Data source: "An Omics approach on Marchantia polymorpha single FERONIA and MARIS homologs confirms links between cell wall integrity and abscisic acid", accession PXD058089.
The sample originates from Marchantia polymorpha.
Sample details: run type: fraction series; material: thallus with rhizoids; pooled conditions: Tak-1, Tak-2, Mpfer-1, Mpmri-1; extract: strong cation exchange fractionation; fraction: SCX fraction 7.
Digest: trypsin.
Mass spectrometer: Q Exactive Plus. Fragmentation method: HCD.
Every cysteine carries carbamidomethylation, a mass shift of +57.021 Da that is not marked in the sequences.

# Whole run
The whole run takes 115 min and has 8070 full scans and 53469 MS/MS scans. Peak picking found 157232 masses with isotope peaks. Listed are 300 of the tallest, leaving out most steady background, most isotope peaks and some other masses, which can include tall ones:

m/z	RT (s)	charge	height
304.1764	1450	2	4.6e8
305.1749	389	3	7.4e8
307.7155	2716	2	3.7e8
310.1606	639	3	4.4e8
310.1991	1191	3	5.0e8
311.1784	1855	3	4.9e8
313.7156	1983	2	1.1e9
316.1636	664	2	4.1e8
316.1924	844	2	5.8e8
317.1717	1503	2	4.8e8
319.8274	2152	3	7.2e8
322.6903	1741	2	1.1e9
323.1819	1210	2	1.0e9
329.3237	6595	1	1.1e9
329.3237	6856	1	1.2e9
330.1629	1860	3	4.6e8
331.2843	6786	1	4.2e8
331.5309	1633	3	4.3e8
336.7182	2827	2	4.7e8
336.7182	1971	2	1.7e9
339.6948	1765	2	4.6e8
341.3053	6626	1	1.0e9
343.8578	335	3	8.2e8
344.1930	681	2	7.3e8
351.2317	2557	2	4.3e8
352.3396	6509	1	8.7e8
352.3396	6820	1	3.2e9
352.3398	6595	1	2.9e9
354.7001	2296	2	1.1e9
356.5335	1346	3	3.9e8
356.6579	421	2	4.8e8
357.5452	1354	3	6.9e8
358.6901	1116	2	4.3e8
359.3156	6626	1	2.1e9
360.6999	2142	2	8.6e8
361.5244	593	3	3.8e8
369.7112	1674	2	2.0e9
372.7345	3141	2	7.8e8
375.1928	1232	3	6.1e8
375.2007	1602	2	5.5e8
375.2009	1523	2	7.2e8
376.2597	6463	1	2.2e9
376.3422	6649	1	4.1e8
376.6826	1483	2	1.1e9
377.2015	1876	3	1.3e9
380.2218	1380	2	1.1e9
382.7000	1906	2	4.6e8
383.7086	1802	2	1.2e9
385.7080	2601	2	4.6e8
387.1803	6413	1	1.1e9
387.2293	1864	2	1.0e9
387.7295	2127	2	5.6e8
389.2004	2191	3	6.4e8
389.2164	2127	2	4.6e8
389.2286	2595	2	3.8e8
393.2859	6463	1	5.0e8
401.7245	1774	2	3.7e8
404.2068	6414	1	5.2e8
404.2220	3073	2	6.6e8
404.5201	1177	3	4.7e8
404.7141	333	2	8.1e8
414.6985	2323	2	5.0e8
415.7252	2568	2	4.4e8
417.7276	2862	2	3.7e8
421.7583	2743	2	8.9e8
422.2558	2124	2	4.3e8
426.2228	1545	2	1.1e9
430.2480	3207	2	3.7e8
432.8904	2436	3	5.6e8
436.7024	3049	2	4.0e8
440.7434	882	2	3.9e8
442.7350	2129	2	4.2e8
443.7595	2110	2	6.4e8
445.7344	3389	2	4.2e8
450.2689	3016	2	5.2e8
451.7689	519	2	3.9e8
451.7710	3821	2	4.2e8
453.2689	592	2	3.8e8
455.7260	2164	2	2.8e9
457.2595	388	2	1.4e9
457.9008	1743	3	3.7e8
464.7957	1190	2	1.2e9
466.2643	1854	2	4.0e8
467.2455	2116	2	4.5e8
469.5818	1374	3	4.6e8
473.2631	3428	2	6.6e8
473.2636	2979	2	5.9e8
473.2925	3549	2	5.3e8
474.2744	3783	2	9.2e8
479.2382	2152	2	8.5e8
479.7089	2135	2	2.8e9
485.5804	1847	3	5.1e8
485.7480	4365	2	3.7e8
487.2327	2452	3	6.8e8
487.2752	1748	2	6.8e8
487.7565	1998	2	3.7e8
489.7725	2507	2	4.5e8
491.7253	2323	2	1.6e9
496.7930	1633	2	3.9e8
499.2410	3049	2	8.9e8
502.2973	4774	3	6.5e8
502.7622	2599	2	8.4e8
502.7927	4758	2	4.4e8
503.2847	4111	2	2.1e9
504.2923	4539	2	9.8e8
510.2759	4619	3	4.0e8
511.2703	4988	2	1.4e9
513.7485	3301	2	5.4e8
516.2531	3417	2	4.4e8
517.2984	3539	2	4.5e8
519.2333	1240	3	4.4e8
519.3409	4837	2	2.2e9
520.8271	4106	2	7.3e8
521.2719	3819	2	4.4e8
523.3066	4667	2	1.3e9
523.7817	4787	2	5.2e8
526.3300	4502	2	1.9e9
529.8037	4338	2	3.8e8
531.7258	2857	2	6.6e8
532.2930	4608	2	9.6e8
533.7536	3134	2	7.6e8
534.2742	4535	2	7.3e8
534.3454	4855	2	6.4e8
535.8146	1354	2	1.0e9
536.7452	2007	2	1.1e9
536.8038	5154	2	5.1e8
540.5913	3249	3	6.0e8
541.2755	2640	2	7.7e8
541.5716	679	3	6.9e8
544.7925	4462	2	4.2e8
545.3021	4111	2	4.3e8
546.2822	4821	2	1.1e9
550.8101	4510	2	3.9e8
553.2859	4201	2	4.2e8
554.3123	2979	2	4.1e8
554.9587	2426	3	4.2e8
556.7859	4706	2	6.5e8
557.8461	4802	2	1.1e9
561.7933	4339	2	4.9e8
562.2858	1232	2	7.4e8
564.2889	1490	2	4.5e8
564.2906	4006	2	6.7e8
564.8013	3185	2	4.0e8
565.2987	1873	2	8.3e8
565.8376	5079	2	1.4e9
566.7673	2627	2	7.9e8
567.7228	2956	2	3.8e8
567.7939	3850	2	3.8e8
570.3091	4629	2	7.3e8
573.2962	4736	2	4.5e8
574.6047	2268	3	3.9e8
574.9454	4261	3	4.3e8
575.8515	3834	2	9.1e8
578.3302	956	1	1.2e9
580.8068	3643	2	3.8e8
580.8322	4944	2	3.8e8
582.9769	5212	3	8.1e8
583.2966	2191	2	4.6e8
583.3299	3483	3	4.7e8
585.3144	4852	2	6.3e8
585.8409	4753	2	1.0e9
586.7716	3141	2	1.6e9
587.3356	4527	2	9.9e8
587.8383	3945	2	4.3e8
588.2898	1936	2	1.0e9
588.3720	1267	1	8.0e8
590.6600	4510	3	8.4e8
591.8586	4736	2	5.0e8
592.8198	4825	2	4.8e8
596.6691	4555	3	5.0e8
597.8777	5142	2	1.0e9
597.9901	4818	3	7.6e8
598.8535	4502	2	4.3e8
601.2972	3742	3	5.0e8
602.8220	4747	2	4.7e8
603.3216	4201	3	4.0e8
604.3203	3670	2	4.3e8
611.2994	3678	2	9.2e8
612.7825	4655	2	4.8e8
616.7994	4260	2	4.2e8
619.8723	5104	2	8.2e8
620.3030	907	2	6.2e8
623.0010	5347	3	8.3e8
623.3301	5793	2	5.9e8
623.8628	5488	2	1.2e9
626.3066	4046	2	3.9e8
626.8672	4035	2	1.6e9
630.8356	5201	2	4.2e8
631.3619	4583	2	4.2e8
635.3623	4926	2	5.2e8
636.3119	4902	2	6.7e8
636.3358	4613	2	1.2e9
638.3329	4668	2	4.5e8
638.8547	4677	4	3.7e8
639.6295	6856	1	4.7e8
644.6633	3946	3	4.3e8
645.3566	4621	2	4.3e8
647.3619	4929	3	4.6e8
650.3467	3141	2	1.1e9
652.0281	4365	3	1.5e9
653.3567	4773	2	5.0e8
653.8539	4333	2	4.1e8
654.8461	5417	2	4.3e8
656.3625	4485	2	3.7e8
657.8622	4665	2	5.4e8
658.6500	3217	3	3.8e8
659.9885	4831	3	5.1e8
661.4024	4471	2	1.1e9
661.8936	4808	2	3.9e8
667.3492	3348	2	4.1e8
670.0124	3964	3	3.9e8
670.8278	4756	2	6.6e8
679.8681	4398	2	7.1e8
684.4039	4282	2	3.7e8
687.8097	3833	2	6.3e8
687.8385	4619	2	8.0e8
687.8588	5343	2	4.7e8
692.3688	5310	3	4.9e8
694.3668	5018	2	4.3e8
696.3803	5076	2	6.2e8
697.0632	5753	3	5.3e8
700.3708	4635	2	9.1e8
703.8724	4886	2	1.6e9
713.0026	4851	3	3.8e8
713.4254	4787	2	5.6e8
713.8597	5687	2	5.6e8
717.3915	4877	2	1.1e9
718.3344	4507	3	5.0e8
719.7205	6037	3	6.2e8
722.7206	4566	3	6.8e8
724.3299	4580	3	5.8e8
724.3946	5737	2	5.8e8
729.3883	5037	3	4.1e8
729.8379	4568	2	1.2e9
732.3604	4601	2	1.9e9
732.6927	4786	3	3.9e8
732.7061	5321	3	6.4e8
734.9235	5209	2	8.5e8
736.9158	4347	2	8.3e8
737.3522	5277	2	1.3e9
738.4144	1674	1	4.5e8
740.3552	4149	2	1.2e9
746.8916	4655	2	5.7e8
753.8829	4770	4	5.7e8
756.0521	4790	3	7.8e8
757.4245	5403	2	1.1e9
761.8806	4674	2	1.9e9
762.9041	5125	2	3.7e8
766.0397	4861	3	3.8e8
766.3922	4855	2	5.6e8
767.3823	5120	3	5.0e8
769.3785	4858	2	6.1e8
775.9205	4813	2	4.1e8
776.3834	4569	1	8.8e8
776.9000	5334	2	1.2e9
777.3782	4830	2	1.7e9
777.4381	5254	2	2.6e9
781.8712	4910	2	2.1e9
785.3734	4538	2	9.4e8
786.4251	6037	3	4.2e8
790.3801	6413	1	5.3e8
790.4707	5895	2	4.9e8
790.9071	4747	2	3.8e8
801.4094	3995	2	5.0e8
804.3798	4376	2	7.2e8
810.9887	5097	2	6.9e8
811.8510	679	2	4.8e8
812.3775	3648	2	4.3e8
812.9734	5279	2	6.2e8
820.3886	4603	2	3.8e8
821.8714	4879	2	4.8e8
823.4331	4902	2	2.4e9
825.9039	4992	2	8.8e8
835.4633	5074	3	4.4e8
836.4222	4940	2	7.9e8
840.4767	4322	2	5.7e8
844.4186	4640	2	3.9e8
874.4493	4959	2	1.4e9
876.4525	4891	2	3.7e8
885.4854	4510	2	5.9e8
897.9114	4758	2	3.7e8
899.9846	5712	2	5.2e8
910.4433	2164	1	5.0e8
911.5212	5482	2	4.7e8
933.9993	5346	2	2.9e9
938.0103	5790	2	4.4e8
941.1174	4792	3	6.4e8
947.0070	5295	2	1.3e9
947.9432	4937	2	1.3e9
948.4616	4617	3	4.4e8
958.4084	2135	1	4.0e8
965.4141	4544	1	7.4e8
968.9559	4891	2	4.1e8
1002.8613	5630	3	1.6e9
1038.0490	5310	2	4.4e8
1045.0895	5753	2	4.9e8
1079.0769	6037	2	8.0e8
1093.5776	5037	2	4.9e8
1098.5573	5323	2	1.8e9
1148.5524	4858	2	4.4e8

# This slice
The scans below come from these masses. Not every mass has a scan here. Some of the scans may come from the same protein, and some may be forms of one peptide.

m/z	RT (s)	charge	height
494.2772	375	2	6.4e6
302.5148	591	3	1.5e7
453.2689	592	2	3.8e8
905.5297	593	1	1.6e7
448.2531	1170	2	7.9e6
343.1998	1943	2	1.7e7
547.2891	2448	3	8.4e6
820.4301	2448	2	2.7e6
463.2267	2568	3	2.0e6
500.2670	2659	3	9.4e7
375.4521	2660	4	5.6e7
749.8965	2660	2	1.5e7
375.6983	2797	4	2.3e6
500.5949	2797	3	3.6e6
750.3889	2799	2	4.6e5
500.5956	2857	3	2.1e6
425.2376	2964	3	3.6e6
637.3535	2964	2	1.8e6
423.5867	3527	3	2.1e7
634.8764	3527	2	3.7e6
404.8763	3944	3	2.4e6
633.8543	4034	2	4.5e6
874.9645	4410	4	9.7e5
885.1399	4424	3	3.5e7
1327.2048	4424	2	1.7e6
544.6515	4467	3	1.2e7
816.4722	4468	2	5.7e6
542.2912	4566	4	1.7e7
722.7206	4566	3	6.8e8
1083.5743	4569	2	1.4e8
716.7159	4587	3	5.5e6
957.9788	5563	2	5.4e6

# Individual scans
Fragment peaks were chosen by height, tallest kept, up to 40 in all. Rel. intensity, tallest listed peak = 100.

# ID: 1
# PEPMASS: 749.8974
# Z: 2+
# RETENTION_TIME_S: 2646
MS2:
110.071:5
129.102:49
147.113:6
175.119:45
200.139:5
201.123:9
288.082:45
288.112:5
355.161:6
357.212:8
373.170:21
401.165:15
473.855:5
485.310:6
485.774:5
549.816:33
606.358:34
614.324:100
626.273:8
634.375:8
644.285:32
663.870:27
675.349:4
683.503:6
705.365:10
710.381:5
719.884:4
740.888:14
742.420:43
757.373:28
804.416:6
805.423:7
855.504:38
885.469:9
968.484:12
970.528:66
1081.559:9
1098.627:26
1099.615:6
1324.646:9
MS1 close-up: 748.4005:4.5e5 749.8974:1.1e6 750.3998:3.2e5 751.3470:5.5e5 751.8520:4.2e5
Suggested sequence: GDDIKDLKPLNDR
Estimated confidence: 0.99
Protein: 20 kDa chaperonin, chloroplastic (AXG93_1040s1240, A0A176VF36)
Fragment assignments: {"175.119": "y1", "288.082": "b3", "357.212": "DIK internal", "373.170": "a4", "401.165": "b4", "485.310": "KDLK internal", "485.774": "y8²⁺", "549.816": "y9²⁺", "606.358": "y10²⁺", "614.324": "y5", "626.273": "b6-H2O", "644.285": "b6", "663.870": "y11²⁺", "740.888": "precursor-H2O²⁺", "742.420": "y6", "757.373": "b7", "855.504": "y7", "885.469": "b8", "970.528": "y8", "1098.627": "y9"}

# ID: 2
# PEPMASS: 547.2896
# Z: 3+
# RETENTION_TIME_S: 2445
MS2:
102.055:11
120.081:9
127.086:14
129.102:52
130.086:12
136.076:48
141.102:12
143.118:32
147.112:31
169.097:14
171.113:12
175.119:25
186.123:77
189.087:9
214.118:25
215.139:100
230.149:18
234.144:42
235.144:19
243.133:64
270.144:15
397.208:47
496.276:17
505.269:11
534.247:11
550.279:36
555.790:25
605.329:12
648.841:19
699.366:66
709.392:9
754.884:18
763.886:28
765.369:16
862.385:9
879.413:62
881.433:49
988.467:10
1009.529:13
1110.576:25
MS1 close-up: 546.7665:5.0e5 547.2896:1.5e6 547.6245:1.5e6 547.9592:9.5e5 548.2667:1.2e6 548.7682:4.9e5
Suggested sequence: IETSVTKGDNVVYSK
Estimated confidence: 0.99
Protein: 20 kDa chaperonin, chloroplastic (AXG93_1040s1240, A0A176VF36)
Fragment assignments: {"102.055": "imm(E)", "129.102": "y1-H2O", "130.086": "y1-NH3", "136.076": "imm(Y)", "147.112": "y1", "186.123": "KG internal", "189.087": "TS internal", "214.118": "NV internal", "215.139": "a2", "230.149": "TK internal", "234.144": "y2", "243.133": "b2", "397.208": "y3", "496.276": "y4", "505.269": "y9²⁺", "555.790": "y10²⁺", "605.329": "y11²⁺", "648.841": "y12²⁺", "699.366": "y13²⁺", "709.392": "y6", "754.884": "y14-H2O²⁺", "763.886": "y14²⁺", "881.433": "y8", "1009.529": "y9", "1110.576": "y10"}

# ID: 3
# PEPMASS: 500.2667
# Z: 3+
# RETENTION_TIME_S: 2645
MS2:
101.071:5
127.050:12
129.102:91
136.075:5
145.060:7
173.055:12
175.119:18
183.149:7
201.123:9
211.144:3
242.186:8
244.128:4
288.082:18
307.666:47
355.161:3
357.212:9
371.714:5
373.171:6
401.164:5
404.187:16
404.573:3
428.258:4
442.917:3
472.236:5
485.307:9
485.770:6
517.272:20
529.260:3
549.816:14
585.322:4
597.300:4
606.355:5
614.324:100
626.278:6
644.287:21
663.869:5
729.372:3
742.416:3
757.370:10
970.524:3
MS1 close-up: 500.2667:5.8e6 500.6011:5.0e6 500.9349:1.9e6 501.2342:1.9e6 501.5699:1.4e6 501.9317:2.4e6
Same neutral mass as scan 1, in a different charge state and at about the same time. Recurring here: that scan's y1, y5, y6, y8, y8²⁺, y9²⁺, y10²⁺ and y11²⁺.
Suggested sequence: GDDIKDLKPLNDR
Estimated confidence: 0.99
Protein: 20 kDa chaperonin, chloroplastic (AXG93_1040s1240, A0A176VF36)
Fragment assignments: {"145.060": "a2", "173.055": "b2", "175.119": "y1", "183.149": "PL-CO internal", "211.144": "PL internal", "242.186": "IK internal", "244.128": "KD internal", "288.082": "b3", "307.666": "y5²⁺", "357.212": "DIK internal", "371.714": "y6²⁺", "373.171": "a4", "401.164": "b4", "404.187": "y3", "404.573": "y10³⁺", "428.258": "y7²⁺", "442.917": "y11³⁺", "472.236": "DDIK internal", "485.307": "KDLK internal", "485.770": "y8²⁺", "517.272": "y4", "529.260": "b5", "549.816": "y9²⁺", "597.300": "y5-NH3", "606.355": "y10²⁺", "614.324": "y5", "626.278": "b6-H2O", "644.287": "b6", "663.869": "y11²⁺", "729.372": "a7", "742.416": "y6", "757.370": "b7", "970.524": "y8"}

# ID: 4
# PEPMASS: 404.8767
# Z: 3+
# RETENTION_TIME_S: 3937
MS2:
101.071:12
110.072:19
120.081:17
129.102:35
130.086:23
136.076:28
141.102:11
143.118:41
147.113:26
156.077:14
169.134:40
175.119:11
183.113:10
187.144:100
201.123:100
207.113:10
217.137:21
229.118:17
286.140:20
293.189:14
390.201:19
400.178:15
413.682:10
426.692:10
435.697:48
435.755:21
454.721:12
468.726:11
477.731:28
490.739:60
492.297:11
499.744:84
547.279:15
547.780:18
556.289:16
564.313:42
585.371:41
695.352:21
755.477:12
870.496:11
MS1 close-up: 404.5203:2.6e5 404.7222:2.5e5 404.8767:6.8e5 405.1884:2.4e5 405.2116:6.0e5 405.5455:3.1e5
Suggested sequence: TIGGVLLTDSAK with a calcium ion in place of two protons (+37.947 Da) (unlocalised)
Estimated confidence: 0.40
Protein: 20 kDa chaperonin, chloroplastic (AXG93_1040s1240, A0A176VF36), if the peptide is right
Fragment assignments: {"129.102": "y1-H2O", "130.086": "y1-NH3", "147.113": "y1", "187.144": "a2", "201.123": "y2-NH3", "490.739": "y10-H2O²⁺", "499.744": "y10²⁺", "547.279": "y11-H2O²⁺", "547.780": "y11-NH3²⁺", "556.289": "y11²⁺", "755.477": "b8"}

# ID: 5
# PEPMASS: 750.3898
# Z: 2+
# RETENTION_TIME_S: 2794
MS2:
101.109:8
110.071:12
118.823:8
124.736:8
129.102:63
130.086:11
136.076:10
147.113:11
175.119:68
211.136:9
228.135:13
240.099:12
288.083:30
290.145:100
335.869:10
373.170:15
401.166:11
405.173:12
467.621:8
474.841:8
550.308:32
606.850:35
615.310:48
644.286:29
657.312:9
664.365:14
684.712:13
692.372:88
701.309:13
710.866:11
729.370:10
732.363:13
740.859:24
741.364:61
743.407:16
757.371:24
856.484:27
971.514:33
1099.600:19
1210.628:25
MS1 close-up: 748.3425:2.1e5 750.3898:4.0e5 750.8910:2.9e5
Compared with scan 1, the neutral mass is about 0.98 Da heavier. The peaks in common include that scan's b3, b4, b6, b7 and y1. Shifted by that mass: scan 1's y5 to 615.310, y6 to 743.407, y7 to 856.484, y8 to 971.514, y9 to 1099.600.
Suggested sequence: GDDIKDLKPLN(deam)DR
Estimated confidence: 0.99
Protein: 20 kDa chaperonin, chloroplastic (AXG93_1040s1240, A0A176VF36)
Fragment assignments: {"175.119": "y1", "288.083": "b3", "290.145": "y2", "373.170": "a4", "401.166": "b4", "405.173": "y3", "550.308": "y9²⁺", "606.850": "y10²⁺", "615.310": "y5", "644.286": "b6", "664.365": "y11²⁺", "743.407": "y6", "757.371": "b7", "856.484": "y7", "971.514": "y8", "1099.600": "y9", "1210.628": "b11"}

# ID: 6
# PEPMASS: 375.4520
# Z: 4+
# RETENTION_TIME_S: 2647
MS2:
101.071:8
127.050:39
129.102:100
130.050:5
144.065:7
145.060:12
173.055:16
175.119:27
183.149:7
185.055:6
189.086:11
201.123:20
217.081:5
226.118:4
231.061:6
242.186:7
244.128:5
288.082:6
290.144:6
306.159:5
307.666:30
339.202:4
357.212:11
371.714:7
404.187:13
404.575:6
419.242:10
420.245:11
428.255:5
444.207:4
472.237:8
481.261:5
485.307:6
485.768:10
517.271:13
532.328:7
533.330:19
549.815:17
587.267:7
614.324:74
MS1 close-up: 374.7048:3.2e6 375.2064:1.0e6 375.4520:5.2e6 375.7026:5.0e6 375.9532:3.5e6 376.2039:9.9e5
The same neutral mass as scan 3, in a different charge state and at about the same time. The peaks in common include scan 3's y4, y5, y5²⁺, y6²⁺, y7²⁺, y8²⁺, y9²⁺ and y10³⁺.
Suggested sequence: GDDIKDLKPLNDR
Estimated confidence: 0.99
Protein: 20 kDa chaperonin, chloroplastic (AXG93_1040s1240, A0A176VF36)
Fragment assignments: {"145.060": "a2", "173.055": "b2", "175.119": "y1", "231.061": "DD internal", "242.186": "IK internal", "244.128": "KD internal", "288.082": "b3", "290.144": "y2", "307.666": "y5²⁺", "357.212": "DIK internal", "371.714": "y6²⁺", "404.187": "y3", "404.575": "y10³⁺", "428.255": "y7²⁺", "472.237": "DDIK internal", "481.261": "y12³⁺", "485.307": "KDLK internal", "485.768": "y8²⁺", "517.271": "y4", "549.815": "y9²⁺", "614.324": "y5"}

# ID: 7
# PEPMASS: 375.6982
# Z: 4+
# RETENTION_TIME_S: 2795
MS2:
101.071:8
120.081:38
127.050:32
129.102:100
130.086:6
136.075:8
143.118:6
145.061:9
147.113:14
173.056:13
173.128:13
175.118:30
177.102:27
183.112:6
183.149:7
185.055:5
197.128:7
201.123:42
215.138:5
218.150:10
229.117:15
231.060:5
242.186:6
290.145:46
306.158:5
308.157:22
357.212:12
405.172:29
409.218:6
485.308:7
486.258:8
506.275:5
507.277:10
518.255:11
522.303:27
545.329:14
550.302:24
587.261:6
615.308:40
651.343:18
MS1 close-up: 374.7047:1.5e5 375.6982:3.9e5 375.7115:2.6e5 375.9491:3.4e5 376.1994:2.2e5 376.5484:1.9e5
The same neutral mass as scan 5, at another charge and at about the same time. The peaks in common include scan 5's y1, y2, y3, y5 and y9²⁺.
Suggested sequence: GDDIKDLKPLN(deam)DR
Estimated confidence: 0.99
Protein: 20 kDa chaperonin, chloroplastic (AXG93_1040s1240, A0A176VF36)
Fragment assignments: {"145.061": "a2", "173.056": "b2", "175.118": "y1", "290.145": "y2", "308.157": "y5²⁺", "357.212": "DIK internal", "405.172": "y3", "485.308": "KDLK internal", "486.258": "y8²⁺", "518.255": "y4", "550.302": "y9²⁺", "615.308": "y5"}

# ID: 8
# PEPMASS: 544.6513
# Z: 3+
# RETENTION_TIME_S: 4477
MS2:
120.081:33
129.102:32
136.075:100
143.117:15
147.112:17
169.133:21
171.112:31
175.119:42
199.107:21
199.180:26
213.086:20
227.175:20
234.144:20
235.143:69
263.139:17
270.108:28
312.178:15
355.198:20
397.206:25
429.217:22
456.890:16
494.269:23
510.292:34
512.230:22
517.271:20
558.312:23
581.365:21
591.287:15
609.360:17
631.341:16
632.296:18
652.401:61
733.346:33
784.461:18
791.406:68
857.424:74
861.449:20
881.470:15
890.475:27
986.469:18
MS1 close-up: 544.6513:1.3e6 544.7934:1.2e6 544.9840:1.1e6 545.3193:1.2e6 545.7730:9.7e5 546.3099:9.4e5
Suggested sequence: KPLELAVGNTVLYSK
Estimated confidence: 0.99
Protein: 20 kDa chaperonin, chloroplastic (AXG93_1040s1240, A0A176VF36)
Fragment assignments: {"129.102": "y1-H2O", "136.075": "imm(Y)", "147.112": "y1", "199.107": "y3²⁺", "234.144": "y2", "397.206": "y3", "510.292": "y4", "581.365": "b5", "609.360": "y5", "652.401": "b6", "881.470": "y8"}

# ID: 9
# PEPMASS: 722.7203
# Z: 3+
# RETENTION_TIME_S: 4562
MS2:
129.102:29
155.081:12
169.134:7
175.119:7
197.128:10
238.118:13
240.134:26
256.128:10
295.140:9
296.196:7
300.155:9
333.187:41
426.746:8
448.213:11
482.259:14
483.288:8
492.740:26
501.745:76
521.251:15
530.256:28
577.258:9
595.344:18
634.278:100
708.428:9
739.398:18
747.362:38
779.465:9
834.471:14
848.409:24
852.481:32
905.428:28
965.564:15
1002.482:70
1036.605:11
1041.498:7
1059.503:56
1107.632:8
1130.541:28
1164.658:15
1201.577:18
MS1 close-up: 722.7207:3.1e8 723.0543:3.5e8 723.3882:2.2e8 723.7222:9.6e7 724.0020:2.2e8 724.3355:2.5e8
Suggested sequence: EKPVVGEIIAAGPGTIGEDGTR
Estimated confidence: 0.99
Protein: 20 kDa chaperonin, chloroplastic (AXG93_1040s1240, A0A176VF36)
Fragment assignments: {"155.081": "GP internal", "169.134": "PV-CO internal", "175.119": "y1", "197.128": "PV internal", "238.118": "PGT-H2O internal", "240.134": "b2-H2O", "256.128": "PGT internal", "296.196": "PVV internal", "300.155": "GEI internal", "333.187": "y3", "426.746": "b8²⁺", "448.213": "y4", "482.259": "PVVGE internal", "483.288": "b9²⁺", "492.740": "y10-H2O²⁺", "501.745": "y10²⁺", "521.251": "y11-H2O²⁺", "530.256": "y11²⁺", "577.258": "y5", "595.344": "PVVGEI internal", "634.278": "y6", "739.398": "b7", "747.362": "y7", "834.471": "b8-H2O", "848.409": "y8", "852.481": "b8", "905.428": "y9", "965.564": "b9", "1002.482": "y10", "1036.605": "b10", "1041.498": "y11-H2O", "1059.503": "y11", "1107.632": "b11", "1130.541": "y12", "1164.658": "b12", "1201.577": "y13"}

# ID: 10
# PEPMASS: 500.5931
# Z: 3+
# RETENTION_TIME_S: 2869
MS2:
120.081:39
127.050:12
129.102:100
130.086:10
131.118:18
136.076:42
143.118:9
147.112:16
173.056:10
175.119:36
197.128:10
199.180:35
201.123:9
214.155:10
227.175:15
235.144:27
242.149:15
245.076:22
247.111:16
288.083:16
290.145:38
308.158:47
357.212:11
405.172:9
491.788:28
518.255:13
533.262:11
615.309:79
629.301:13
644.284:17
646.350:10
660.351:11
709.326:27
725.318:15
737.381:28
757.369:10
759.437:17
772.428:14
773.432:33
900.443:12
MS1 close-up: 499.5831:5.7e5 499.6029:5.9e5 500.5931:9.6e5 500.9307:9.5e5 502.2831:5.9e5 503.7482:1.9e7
Same neutral mass as scan 7, in a different charge state. The peaks in common include that scan's b2, y1, y2, y3, y4, y5 and y5²⁺.
Suggested sequence: GDDIKDLKPLN(deam)DR
Estimated confidence: 0.99
Protein: 20 kDa chaperonin, chloroplastic (AXG93_1040s1240, A0A176VF36)
Fragment assignments: {"173.056": "b2", "175.119": "y1", "288.083": "b3", "290.145": "y2", "308.158": "y5²⁺", "357.212": "DIK internal", "405.172": "y3", "518.255": "y4", "615.309": "y5", "644.284": "b6", "757.369": "b7"}

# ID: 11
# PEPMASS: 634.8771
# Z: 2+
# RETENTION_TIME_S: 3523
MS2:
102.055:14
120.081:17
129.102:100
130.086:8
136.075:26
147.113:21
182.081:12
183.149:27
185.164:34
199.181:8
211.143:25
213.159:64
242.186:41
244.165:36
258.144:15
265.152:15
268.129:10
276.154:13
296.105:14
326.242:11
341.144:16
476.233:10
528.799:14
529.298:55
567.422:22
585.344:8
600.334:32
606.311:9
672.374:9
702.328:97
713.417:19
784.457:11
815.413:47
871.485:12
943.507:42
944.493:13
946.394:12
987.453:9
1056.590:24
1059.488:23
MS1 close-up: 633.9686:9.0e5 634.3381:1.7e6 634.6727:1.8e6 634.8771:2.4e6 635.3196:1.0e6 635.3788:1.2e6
Suggested sequence: VLIKIPEAEEK
Estimated confidence: 0.99
Protein: 20 kDa chaperonin, chloroplastic (AXG93_1040s1240, A0A176VF36)
Fragment assignments: {"102.055": "imm(E)", "129.102": "y1-H2O", "130.086": "y1-NH3", "147.113": "y1", "183.149": "IP-CO internal", "185.164": "a2", "211.143": "IP internal", "213.159": "b2", "242.186": "IK internal", "258.144": "y2-H2O", "276.154": "y2", "326.242": "b3", "476.233": "y4", "528.799": "y9²⁺", "567.422": "b5", "585.344": "y10²⁺", "702.328": "y6", "815.413": "y7", "943.507": "y8", "1056.590": "y9"}

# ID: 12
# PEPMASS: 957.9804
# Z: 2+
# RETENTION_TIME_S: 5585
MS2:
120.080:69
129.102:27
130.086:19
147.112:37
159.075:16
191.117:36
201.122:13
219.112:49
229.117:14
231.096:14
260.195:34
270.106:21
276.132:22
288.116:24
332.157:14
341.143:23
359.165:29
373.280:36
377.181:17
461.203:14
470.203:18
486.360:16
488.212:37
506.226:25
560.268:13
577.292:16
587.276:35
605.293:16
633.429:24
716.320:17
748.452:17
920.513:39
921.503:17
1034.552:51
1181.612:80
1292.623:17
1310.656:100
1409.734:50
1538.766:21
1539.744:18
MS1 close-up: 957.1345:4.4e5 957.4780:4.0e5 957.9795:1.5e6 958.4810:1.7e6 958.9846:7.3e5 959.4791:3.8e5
Suggested sequence: FAGTEVEFNGDDFLLLK
Estimated confidence: 0.99
Protein: 20 kDa chaperonin, chloroplastic (AXG93_1040s1240, A0A176VF36)
Fragment assignments: {"120.080": "imm(F)", "129.102": "y1-H2O", "130.086": "y1-NH3", "147.112": "y1", "159.075": "GT internal", "191.117": "a2", "201.122": "EV-CO internal", "219.112": "b2", "229.117": "EV internal", "231.096": "TE internal", "260.195": "y2", "270.106": "GTE-H2O internal", "276.132": "b3", "288.116": "GTE internal", "359.165": "b4-H2O", "373.280": "y3", "377.181": "b4", "486.360": "y4", "488.212": "b5-H2O", "506.226": "b5", "577.292": "a6", "587.276": "b6-H2O", "605.293": "b6", "633.429": "y5", "716.320": "b7-H2O", "748.452": "y6", "920.513": "y8", "1034.552": "y9", "1181.612": "y10", "1310.656": "y11", "1409.734": "y12", "1538.766": "y13"}

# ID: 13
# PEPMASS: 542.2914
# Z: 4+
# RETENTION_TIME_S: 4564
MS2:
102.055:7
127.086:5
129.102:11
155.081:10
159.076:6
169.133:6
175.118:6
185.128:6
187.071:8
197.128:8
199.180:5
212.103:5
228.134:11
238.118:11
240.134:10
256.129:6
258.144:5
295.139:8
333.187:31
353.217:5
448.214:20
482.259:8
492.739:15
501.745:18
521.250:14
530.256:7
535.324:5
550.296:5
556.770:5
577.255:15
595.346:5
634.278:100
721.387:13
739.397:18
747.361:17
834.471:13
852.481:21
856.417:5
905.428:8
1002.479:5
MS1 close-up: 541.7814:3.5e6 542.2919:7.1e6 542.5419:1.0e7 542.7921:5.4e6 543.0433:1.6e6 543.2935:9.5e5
Same neutral mass as scan 9, in a different charge state and at about the same time. Recurring here: scan 9's y4, y5, y6, y7, y9, y10, y10²⁺ and y11²⁺.
Suggested sequence: EKPVVGEIIAAGPGTIGEDGTR
Estimated confidence: 0.99
Protein: 20 kDa chaperonin, chloroplastic (AXG93_1040s1240, A0A176VF36)
Fragment assignments: {"102.055": "a1", "127.086": "GP-CO internal", "155.081": "GP internal", "159.076": "GT internal", "169.133": "PV-CO internal", "175.118": "y1", "185.128": "IA internal", "187.071": "GE internal", "197.128": "PV internal", "212.103": "GPG internal", "238.118": "PGT-H2O internal", "240.134": "b2-H2O", "256.129": "PGT internal", "258.144": "b2", "333.187": "y3", "353.217": "PVVG internal", "448.214": "y4", "482.259": "PVVGE internal", "492.739": "y10-H2O²⁺", "501.745": "y10²⁺", "521.250": "y11-H2O²⁺", "530.256": "y11²⁺", "535.324": "b5-H2O", "556.770": "y12-H2O²⁺", "577.255": "y5", "595.346": "PVVGEI internal", "634.278": "y6", "721.387": "b7-H2O", "739.397": "b7", "747.361": "y7", "834.471": "b8-H2O", "852.481": "b8", "905.428": "y9", "1002.479": "y10"}

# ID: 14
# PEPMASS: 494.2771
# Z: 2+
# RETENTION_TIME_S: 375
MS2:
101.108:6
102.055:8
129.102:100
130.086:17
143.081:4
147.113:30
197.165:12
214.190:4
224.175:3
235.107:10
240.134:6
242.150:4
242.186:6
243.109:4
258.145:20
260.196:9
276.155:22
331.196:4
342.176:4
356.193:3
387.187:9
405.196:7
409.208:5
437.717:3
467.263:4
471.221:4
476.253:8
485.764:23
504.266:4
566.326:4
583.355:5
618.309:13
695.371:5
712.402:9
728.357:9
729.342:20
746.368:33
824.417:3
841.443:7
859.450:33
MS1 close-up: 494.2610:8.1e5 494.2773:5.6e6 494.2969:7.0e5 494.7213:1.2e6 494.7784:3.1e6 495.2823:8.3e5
Suggested sequence: KIQNVEEK
Estimated confidence: 0.99
Protein: 20 kDa chaperonin, chloroplastic (AXG93_1040s1240, A0A176VF36)
Fragment assignments: {"101.108": "a1", "102.055": "imm(E)", "129.102": "y1-H2O", "130.086": "y1-NH3", "147.113": "y1", "214.190": "a2", "224.175": "b2-H2O", "242.150": "IQ internal", "242.186": "b2", "243.109": "QN internal", "258.145": "y2-H2O", "276.155": "y2", "342.176": "QNV internal", "356.193": "IQN internal", "387.187": "y3-H2O", "405.196": "y3", "467.263": "b4-NH3", "471.221": "QNVE internal", "485.764": "precursor-NH3²⁺", "504.266": "y4", "566.326": "b5-NH3", "583.355": "b5", "618.309": "y5", "695.371": "b6-NH3", "712.402": "b6", "728.357": "y6-H2O", "729.342": "y6-NH3", "746.368": "y6", "824.417": "b7-NH3", "841.443": "b7", "859.450": "y7"}

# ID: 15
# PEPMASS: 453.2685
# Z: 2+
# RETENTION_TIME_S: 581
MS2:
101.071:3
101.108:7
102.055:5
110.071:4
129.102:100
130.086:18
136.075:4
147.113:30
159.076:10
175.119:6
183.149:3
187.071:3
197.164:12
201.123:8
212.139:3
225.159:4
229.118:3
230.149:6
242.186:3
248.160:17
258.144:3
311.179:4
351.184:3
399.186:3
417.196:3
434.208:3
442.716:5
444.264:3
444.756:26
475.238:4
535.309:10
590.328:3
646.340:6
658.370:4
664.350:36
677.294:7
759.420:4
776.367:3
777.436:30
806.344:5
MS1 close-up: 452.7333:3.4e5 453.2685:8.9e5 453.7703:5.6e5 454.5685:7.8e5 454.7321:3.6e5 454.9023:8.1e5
Suggested sequence: KIETSVTK
Estimated confidence: 0.99
Protein: 20 kDa chaperonin, chloroplastic (AXG93_1040s1240, A0A176VF36)
Fragment assignments: {"101.108": "a1", "102.055": "imm(E)", "129.102": "y1-H2O", "130.086": "y1-NH3", "147.113": "y1", "201.123": "VT internal", "225.159": "b2-NH3", "230.149": "y2-H2O", "242.186": "b2", "248.160": "y2", "417.196": "ETSV internal", "444.264": "precursor-H2O²⁺", "444.756": "precursor-NH3²⁺", "535.309": "y5", "646.340": "y6-H2O", "658.370": "b6", "664.350": "y6", "759.420": "b7", "777.436": "y7"}

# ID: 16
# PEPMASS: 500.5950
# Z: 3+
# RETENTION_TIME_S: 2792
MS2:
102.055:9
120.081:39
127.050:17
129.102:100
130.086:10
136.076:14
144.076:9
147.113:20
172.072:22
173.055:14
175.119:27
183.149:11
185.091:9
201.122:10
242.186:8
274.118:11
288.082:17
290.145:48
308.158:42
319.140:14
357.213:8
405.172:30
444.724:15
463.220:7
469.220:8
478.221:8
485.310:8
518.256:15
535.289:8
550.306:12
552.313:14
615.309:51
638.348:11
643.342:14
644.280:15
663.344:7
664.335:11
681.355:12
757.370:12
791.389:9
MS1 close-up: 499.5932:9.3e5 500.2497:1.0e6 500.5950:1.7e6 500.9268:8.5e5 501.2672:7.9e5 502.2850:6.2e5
The same neutral mass as scan 7, in a different charge state and at about the same time. Recurring here: that scan's b2, y1, y2, y3, y4, y5, y5²⁺ and y9²⁺.
Suggested sequence: GDDIKDLKPLN(deam)DR
Estimated confidence: 0.99
Protein: 20 kDa chaperonin, chloroplastic (AXG93_1040s1240, A0A176VF36)
Fragment assignments: {"173.055": "b2", "175.119": "y1", "288.082": "b3", "290.145": "y2", "308.158": "y5²⁺", "357.213": "DIK internal", "405.172": "y3", "485.310": "KDLK internal", "518.256": "y4", "550.306": "y9²⁺", "615.309": "y5", "757.370": "b7"}

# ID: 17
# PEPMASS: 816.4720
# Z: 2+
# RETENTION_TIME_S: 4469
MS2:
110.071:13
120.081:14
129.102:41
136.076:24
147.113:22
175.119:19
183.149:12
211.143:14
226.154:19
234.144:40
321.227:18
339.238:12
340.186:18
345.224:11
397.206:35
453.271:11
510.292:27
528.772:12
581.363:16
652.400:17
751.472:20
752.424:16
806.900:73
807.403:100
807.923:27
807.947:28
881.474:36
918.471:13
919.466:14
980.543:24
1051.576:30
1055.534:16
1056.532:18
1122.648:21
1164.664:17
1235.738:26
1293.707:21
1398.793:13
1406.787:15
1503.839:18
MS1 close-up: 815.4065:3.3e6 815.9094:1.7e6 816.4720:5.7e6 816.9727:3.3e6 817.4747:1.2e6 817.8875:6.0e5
The same neutral mass as scan 8, in a different charge state and at about the same time. Shared peaks include that scan's b5, b6, y1, y2, y3, y4 and y8.
Suggested sequence: KPLELAVGNTVLYSK
Estimated confidence: 0.99
Protein: 20 kDa chaperonin, chloroplastic (AXG93_1040s1240, A0A176VF36)
Fragment assignments: {"129.102": "y1-H2O", "136.076": "imm(Y)", "147.113": "y1", "183.149": "PL-CO internal", "211.143": "PL internal", "226.154": "b2", "234.144": "y2", "321.227": "b3-H2O", "339.238": "b3", "340.186": "PLE internal", "397.206": "y3", "453.271": "PLEL internal", "510.292": "y4", "581.363": "b5", "652.400": "b6", "751.472": "b7", "752.424": "y14²⁺", "807.947": "precursor-NH3²⁺", "881.474": "y8", "980.543": "y9", "1051.576": "y10", "1122.648": "b11", "1164.664": "y11", "1235.738": "b12", "1293.707": "y12", "1398.793": "b13", "1406.787": "y13", "1503.839": "y14"}

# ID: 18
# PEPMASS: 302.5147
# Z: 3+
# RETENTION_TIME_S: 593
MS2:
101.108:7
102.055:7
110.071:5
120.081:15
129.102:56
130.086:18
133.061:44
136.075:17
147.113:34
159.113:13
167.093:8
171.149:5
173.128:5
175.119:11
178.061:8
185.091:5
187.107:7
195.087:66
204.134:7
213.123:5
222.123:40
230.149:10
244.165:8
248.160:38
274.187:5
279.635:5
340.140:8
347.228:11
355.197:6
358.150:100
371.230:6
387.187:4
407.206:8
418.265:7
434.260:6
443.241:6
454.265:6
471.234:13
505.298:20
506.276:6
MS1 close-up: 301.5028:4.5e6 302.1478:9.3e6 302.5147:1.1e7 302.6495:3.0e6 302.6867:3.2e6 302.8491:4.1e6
Suggested sequence: KIETSVTK
Estimated confidence: 0.99
Protein: 20 kDa chaperonin, chloroplastic (AXG93_1040s1240, A0A176VF36)
Fragment assignments: {"101.108": "a1", "102.055": "imm(E)", "129.102": "y1-H2O", "130.086": "y1-NH3", "147.113": "y1", "222.123": "y6³⁺", "230.149": "y2-H2O", "248.160": "y2", "347.228": "y3", "371.230": "b3", "434.260": "y4", "454.265": "b4-H2O"}

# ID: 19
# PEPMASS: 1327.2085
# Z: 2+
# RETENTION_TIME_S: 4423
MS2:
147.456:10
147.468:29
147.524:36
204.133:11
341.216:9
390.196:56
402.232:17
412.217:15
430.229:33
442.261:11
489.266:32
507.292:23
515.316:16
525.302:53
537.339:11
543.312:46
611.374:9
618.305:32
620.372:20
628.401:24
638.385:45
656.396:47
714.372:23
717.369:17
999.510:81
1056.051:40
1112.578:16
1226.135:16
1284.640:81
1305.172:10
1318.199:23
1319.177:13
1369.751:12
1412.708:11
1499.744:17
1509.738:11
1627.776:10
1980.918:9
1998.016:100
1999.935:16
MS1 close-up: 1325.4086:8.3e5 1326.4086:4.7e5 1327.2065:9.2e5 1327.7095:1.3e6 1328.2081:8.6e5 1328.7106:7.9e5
Suggested sequence: TTGGILLPTTAQSKPQGGEVVEVGEGK
Estimated confidence: 0.90
Protein: 20 kDa chaperonin, chloroplastic (AXG93_1040s1240, A0A176VF36)
Fragment assignments: {"204.133": "y2", "341.216": "GGIL internal", "390.196": "y4", "402.232": "a5", "412.217": "b5-H2O", "430.229": "b5", "489.266": "y5", "515.316": "a6", "525.302": "b6-H2O", "543.312": "b6", "618.305": "y6", "628.401": "a7", "638.385": "b7-H2O", "656.396": "b7", "717.369": "y7", "999.510": "y20²⁺", "1056.051": "y21²⁺", "1112.578": "y22²⁺", "1226.135": "y25²⁺", "1284.640": "y13", "1318.199": "precursor-H2O²⁺", "1369.751": "b14", "1499.744": "y15", "1998.016": "y20"}

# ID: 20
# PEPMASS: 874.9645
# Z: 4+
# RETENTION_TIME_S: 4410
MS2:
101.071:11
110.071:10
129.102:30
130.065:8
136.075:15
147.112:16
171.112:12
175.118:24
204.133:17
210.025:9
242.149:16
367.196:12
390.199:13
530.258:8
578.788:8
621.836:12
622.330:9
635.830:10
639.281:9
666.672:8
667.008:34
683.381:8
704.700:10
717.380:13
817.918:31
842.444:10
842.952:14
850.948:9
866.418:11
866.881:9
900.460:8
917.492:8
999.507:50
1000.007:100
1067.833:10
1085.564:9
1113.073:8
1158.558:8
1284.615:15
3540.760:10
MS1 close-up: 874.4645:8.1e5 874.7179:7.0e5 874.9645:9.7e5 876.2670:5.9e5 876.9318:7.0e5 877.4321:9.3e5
Suggested sequence: IQN(deam)VEEKTTGGILLPTTAQSKPQGGEVVEVGEGK with an M+2 precursor
Estimated confidence: 0.40
Next best: IQNVEEKTTGGILLPTTAQSKPQGGEVVEVGEGK with an M+3 precursor, 0.20
Deamidation and a 13C precursor both add about 1 Da.
Protein: 20 kDa chaperonin, chloroplastic (AXG93_1040s1240, A0A176VF36), if the peptide is right
Fragment assignments (best match): {"101.071": "imm(Q)", "129.102": "y1-H2O", "147.112": "y1", "204.133": "y2", "242.149": "b2", "390.199": "y4", "666.672": "y20³⁺", "667.008": "y20³⁺ isotope", "717.380": "y7", "900.460": "y18²⁺", "999.507": "y20²⁺", "1000.007": "y20²⁺ isotope", "1158.558": "b11"}

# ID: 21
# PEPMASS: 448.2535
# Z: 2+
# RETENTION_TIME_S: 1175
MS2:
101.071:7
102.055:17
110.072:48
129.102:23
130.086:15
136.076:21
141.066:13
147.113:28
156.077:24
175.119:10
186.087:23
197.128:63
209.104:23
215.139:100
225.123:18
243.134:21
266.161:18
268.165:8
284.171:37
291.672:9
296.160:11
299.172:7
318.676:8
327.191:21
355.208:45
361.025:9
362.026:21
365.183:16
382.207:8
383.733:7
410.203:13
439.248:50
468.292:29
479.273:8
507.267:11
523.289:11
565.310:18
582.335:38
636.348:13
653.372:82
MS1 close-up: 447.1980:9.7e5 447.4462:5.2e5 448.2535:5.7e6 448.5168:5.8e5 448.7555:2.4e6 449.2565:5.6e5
Suggested sequence: ELANIAHK
Estimated confidence: 0.99
Protein: Protein phosphatase (AXG93_4225s1020, A0A176WRR0)
Fragment assignments: {"102.055": "a1", "110.072": "imm(H)", "129.102": "y1-H2O", "130.086": "y1-NH3", "147.113": "y1", "186.087": "AN internal", "209.104": "AH internal", "215.139": "a2", "225.123": "b2-H2O", "243.134": "b2", "266.161": "y2-H2O", "284.171": "y2", "291.672": "y5²⁺", "296.160": "b3-H2O", "299.172": "LAN internal", "318.676": "y6-NH3²⁺", "327.191": "y6²⁺", "355.208": "y3", "383.733": "y7²⁺", "410.203": "b4-H2O", "439.248": "precursor-H2O²⁺", "468.292": "y4", "523.289": "b5-H2O", "565.310": "y5-NH3", "582.335": "y5", "636.348": "y6-NH3", "653.372": "y6"}

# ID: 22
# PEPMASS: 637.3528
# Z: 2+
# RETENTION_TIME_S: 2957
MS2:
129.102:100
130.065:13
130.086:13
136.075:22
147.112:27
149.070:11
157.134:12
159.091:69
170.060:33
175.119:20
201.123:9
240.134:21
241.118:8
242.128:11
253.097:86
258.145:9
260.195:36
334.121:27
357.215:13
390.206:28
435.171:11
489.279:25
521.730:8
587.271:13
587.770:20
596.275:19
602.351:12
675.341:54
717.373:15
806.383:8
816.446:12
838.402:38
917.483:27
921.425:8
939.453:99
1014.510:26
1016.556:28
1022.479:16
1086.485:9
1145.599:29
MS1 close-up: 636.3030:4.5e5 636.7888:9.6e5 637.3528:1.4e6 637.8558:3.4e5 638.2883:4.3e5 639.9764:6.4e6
Suggested sequence: KEVTVDNLDLK
Estimated confidence: 0.99
Protein: Protein phosphatase (AXG93_4225s1020, A0A176WRR0)
Fragment assignments: {"129.102": "y1-H2O", "130.086": "y1-NH3", "147.112": "y1", "240.134": "b2-H2O", "241.118": "b2-NH3", "258.145": "b2", "260.195": "y2", "357.215": "b3", "602.351": "y5", "717.373": "y6", "816.446": "y7", "917.483": "y8", "1014.510": "b9", "1016.556": "y9", "1145.599": "y10"}
Probable co-eluting peptide: WM(ox)TYGEVGASR, 2+, precursor 636.79. Ions: y1 175.119, b2 334.121, y4 390.206, b3 435.171, y5 489.279, y7 675.341, y8 838.402, y9 939.453, y10 1086.485

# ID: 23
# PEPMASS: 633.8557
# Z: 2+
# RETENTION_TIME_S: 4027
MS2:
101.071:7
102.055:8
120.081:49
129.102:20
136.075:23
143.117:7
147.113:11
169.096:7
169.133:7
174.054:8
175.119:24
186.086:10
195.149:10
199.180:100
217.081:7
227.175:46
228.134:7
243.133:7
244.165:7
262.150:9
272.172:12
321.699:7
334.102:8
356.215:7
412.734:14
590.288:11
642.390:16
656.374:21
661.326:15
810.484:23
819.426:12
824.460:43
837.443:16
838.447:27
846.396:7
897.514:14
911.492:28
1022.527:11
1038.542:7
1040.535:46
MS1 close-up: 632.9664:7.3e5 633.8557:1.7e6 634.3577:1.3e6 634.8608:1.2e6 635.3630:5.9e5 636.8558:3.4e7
Suggested sequence: no confident match

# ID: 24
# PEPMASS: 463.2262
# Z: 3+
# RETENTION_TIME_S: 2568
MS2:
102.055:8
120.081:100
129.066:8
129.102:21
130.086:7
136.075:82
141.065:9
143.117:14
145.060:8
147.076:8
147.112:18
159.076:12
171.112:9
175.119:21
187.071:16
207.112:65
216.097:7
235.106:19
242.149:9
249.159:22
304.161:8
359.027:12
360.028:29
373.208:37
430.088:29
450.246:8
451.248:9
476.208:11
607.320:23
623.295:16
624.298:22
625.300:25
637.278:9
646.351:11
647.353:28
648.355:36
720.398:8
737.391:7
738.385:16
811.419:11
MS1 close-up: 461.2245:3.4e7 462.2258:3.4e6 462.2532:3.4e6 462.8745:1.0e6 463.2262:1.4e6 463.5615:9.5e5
Suggested sequence: FSSGAAM(ox)IPHPEK
Estimated confidence: 0.90
Protein: Protein phosphatase (AXG93_4225s1020, A0A176WRR0)
Fragment assignments: {"102.055": "imm(E)", "120.081": "imm(F)", "129.102": "y1-H2O", "130.086": "y1-NH3", "147.112": "y1", "207.112": "a2", "216.097": "SGA internal", "235.106": "b2", "304.161": "y5²⁺", "373.208": "y3", "607.320": "y5", "720.398": "y6"}

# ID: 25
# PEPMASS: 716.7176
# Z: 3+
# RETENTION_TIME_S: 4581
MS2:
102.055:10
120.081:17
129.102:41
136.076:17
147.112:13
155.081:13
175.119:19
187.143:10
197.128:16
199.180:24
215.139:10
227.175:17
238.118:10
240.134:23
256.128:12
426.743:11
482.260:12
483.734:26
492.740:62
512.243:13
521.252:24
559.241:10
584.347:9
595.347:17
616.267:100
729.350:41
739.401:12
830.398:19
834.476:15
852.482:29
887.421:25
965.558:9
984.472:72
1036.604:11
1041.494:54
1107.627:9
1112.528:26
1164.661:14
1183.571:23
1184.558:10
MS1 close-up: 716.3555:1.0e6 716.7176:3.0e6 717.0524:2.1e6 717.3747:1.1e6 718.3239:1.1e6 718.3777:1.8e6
Suggested sequence: EKPVVGEIIAAGPGTIGEDGT(-h2o)R
Estimated confidence: 0.45
Next best: EKPVVGEIIAAGPGTIGED(-h2o)GTR, 0.30; EKPVVGEIIAAGPGTIGE(-h2o)DGTR, 0.10
The fragments leave the site open.
Protein: 20 kDa chaperonin, chloroplastic (AXG93_1040s1240, A0A176VF36)
Fragment assignments (best match): {"102.055": "a1", "155.081": "GP internal", "175.119": "y1", "187.143": "TI-CO internal", "197.128": "PV internal", "199.180": "II-CO internal", "215.139": "TI internal", "227.175": "II internal", "238.118": "PGT-H2O internal", "240.134": "b2-H2O", "256.128": "PGT internal", "426.743": "b8²⁺", "482.260": "PVVGE internal", "483.734": "y10-H2O²⁺", "492.740": "y10²⁺", "512.243": "y11-H2O²⁺", "521.252": "y11²⁺", "559.241": "y5", "595.347": "PVVGEI internal", "616.267": "y6", "729.350": "y7", "739.401": "b7", "830.398": "y8", "834.476": "b8-H2O", "852.482": "b8", "887.421": "y9", "965.558": "b9", "984.472": "y10", "1036.604": "b10", "1041.494": "y11", "1107.627": "b11", "1112.528": "y12", "1164.661": "b12", "1183.571": "y13"}

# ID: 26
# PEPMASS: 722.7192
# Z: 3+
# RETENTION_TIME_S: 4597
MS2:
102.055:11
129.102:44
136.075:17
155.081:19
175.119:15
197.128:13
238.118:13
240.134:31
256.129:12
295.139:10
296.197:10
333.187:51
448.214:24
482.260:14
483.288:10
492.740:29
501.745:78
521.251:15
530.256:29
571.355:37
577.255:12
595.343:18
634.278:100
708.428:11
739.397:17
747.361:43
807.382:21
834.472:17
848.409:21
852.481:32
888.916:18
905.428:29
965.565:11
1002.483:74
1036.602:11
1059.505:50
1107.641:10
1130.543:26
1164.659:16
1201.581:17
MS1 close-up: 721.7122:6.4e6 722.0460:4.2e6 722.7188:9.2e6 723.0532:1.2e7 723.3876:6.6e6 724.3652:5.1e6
Same neutral mass as scan 13, at another charge. Recurring here: scan 13's y4, y5, y6, y7, y9, y10, y10²⁺ and y11²⁺.
Suggested sequence: EKPVVGEIIAAGPGTIGEDGTR
Estimated confidence: 0.98
Protein: 20 kDa chaperonin, chloroplastic (AXG93_1040s1240, A0A176VF36)
Fragment assignments: {"102.055": "a1", "155.081": "GP internal", "175.119": "y1", "197.128": "PV internal", "238.118": "PGT-H2O internal", "240.134": "b2-H2O", "256.129": "PGT internal", "296.197": "PVV internal", "333.187": "y3", "448.214": "y4", "482.260": "PVVGE internal", "483.288": "b9²⁺", "492.740": "y10-H2O²⁺", "501.745": "y10²⁺", "521.251": "y11-H2O²⁺", "530.256": "y11²⁺", "577.255": "y5", "595.343": "PVVGEI internal", "634.278": "y6", "739.397": "b7", "747.361": "y7", "834.472": "b8-H2O", "848.409": "y8", "852.481": "b8", "905.428": "y9", "965.565": "b9", "1002.483": "y10", "1036.602": "b10", "1059.505": "y11", "1107.641": "b11", "1130.543": "y12", "1164.659": "b12", "1201.581": "y13"}

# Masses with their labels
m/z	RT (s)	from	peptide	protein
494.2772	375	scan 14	KIQNVEEK	20 kDa chaperonin, chloroplastic (A0A176VF36)
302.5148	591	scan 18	KIETSVTK	20 kDa chaperonin, chloroplastic (A0A176VF36)
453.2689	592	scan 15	KIETSVTK	20 kDa chaperonin, chloroplastic (A0A176VF36)
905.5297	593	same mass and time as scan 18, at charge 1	KIETSVTK	20 kDa chaperonin, chloroplastic (A0A176VF36)
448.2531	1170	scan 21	ELANIAHK	Protein phosphatase (A0A176WRR0)
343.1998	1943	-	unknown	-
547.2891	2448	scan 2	IETSVTKGDNVVYSK	20 kDa chaperonin, chloroplastic (A0A176VF36)
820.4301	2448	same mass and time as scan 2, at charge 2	IETSVTKGDNVVYSK	20 kDa chaperonin, chloroplastic (A0A176VF36)
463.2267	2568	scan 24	FSSGAAM(ox)IPHPEK	Protein phosphatase (A0A176WRR0)
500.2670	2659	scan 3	GDDIKDLKPLNDR	20 kDa chaperonin, chloroplastic (A0A176VF36)
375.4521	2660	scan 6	GDDIKDLKPLNDR	20 kDa chaperonin, chloroplastic (A0A176VF36)
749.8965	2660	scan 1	GDDIKDLKPLNDR	20 kDa chaperonin, chloroplastic (A0A176VF36)
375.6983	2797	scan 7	GDDIKDLKPLN(deam)DR	20 kDa chaperonin, chloroplastic (A0A176VF36)
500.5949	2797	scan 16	GDDIKDLKPLN(deam)DR	20 kDa chaperonin, chloroplastic (A0A176VF36)
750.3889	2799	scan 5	GDDIKDLKPLN(deam)DR	20 kDa chaperonin, chloroplastic (A0A176VF36)
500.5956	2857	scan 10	GDDIKDLKPLN(deam)DR	20 kDa chaperonin, chloroplastic (A0A176VF36)
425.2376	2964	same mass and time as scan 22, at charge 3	KEVTVDNLDLK	Protein phosphatase (A0A176WRR0)
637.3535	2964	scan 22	KEVTVDNLDLK	Protein phosphatase (A0A176WRR0)
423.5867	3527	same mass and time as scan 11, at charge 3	VLIKIPEAEEK	20 kDa chaperonin, chloroplastic (A0A176VF36)
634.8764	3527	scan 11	VLIKIPEAEEK	20 kDa chaperonin, chloroplastic (A0A176VF36)
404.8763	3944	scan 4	TIGGVLLTDSAK plus a calcium ion in place of two protons (+37.947 Da), site not determined (only a guess)	20 kDa chaperonin, chloroplastic (A0A176VF36), if the peptide is right
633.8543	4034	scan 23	unknown	-
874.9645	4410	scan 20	IQN(deam)VEEKTTGGILLPTTAQSKPQGGEVVEVGEGK with an M+2 precursor (only a guess)	20 kDa chaperonin, chloroplastic (A0A176VF36), if the peptide is right
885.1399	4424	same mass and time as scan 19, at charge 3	TTGGILLPTTAQSKPQGGEVVEVGEGK	20 kDa chaperonin, chloroplastic (A0A176VF36)
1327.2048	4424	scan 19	TTGGILLPTTAQSKPQGGEVVEVGEGK	20 kDa chaperonin, chloroplastic (A0A176VF36)
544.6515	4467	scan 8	KPLELAVGNTVLYSK	20 kDa chaperonin, chloroplastic (A0A176VF36)
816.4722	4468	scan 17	KPLELAVGNTVLYSK	20 kDa chaperonin, chloroplastic (A0A176VF36)
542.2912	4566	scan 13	EKPVVGEIIAAGPGTIGEDGTR	20 kDa chaperonin, chloroplastic (A0A176VF36)
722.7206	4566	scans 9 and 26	EKPVVGEIIAAGPGTIGEDGTR	20 kDa chaperonin, chloroplastic (A0A176VF36)
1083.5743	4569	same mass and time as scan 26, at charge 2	EKPVVGEIIAAGPGTIGEDGTR	20 kDa chaperonin, chloroplastic (A0A176VF36)
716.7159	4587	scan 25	EKPVVGEIIAAGPGTIGEDGT(-h2o)R (site uncertain)	20 kDa chaperonin, chloroplastic (A0A176VF36)
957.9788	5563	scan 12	FAGTEVEFNGDDFLLLK	20 kDa chaperonin, chloroplastic (A0A176VF36)

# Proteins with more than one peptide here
- Scans 1, 2, 3, 5, 6, 7, 8, 9, 10, 11, 12, 13, 14, 15, 16, 17, 18, 19, 25 and 26: 9 peptides of 20 kDa chaperonin, chloroplastic (AXG93_1040s1240, A0A176VF36). These scans cover residues 72-106, 112-144, 154-177 and 190-226 of its 253 residues. Scans 4 and 20 may belong here too.
- Scans 21, 22 and 24: 3 peptides of Protein phosphatase (AXG93_4225s1020, A0A176WRR0). These scans cover residues 204-214, 240-252 and 432-439 of its 477 residues.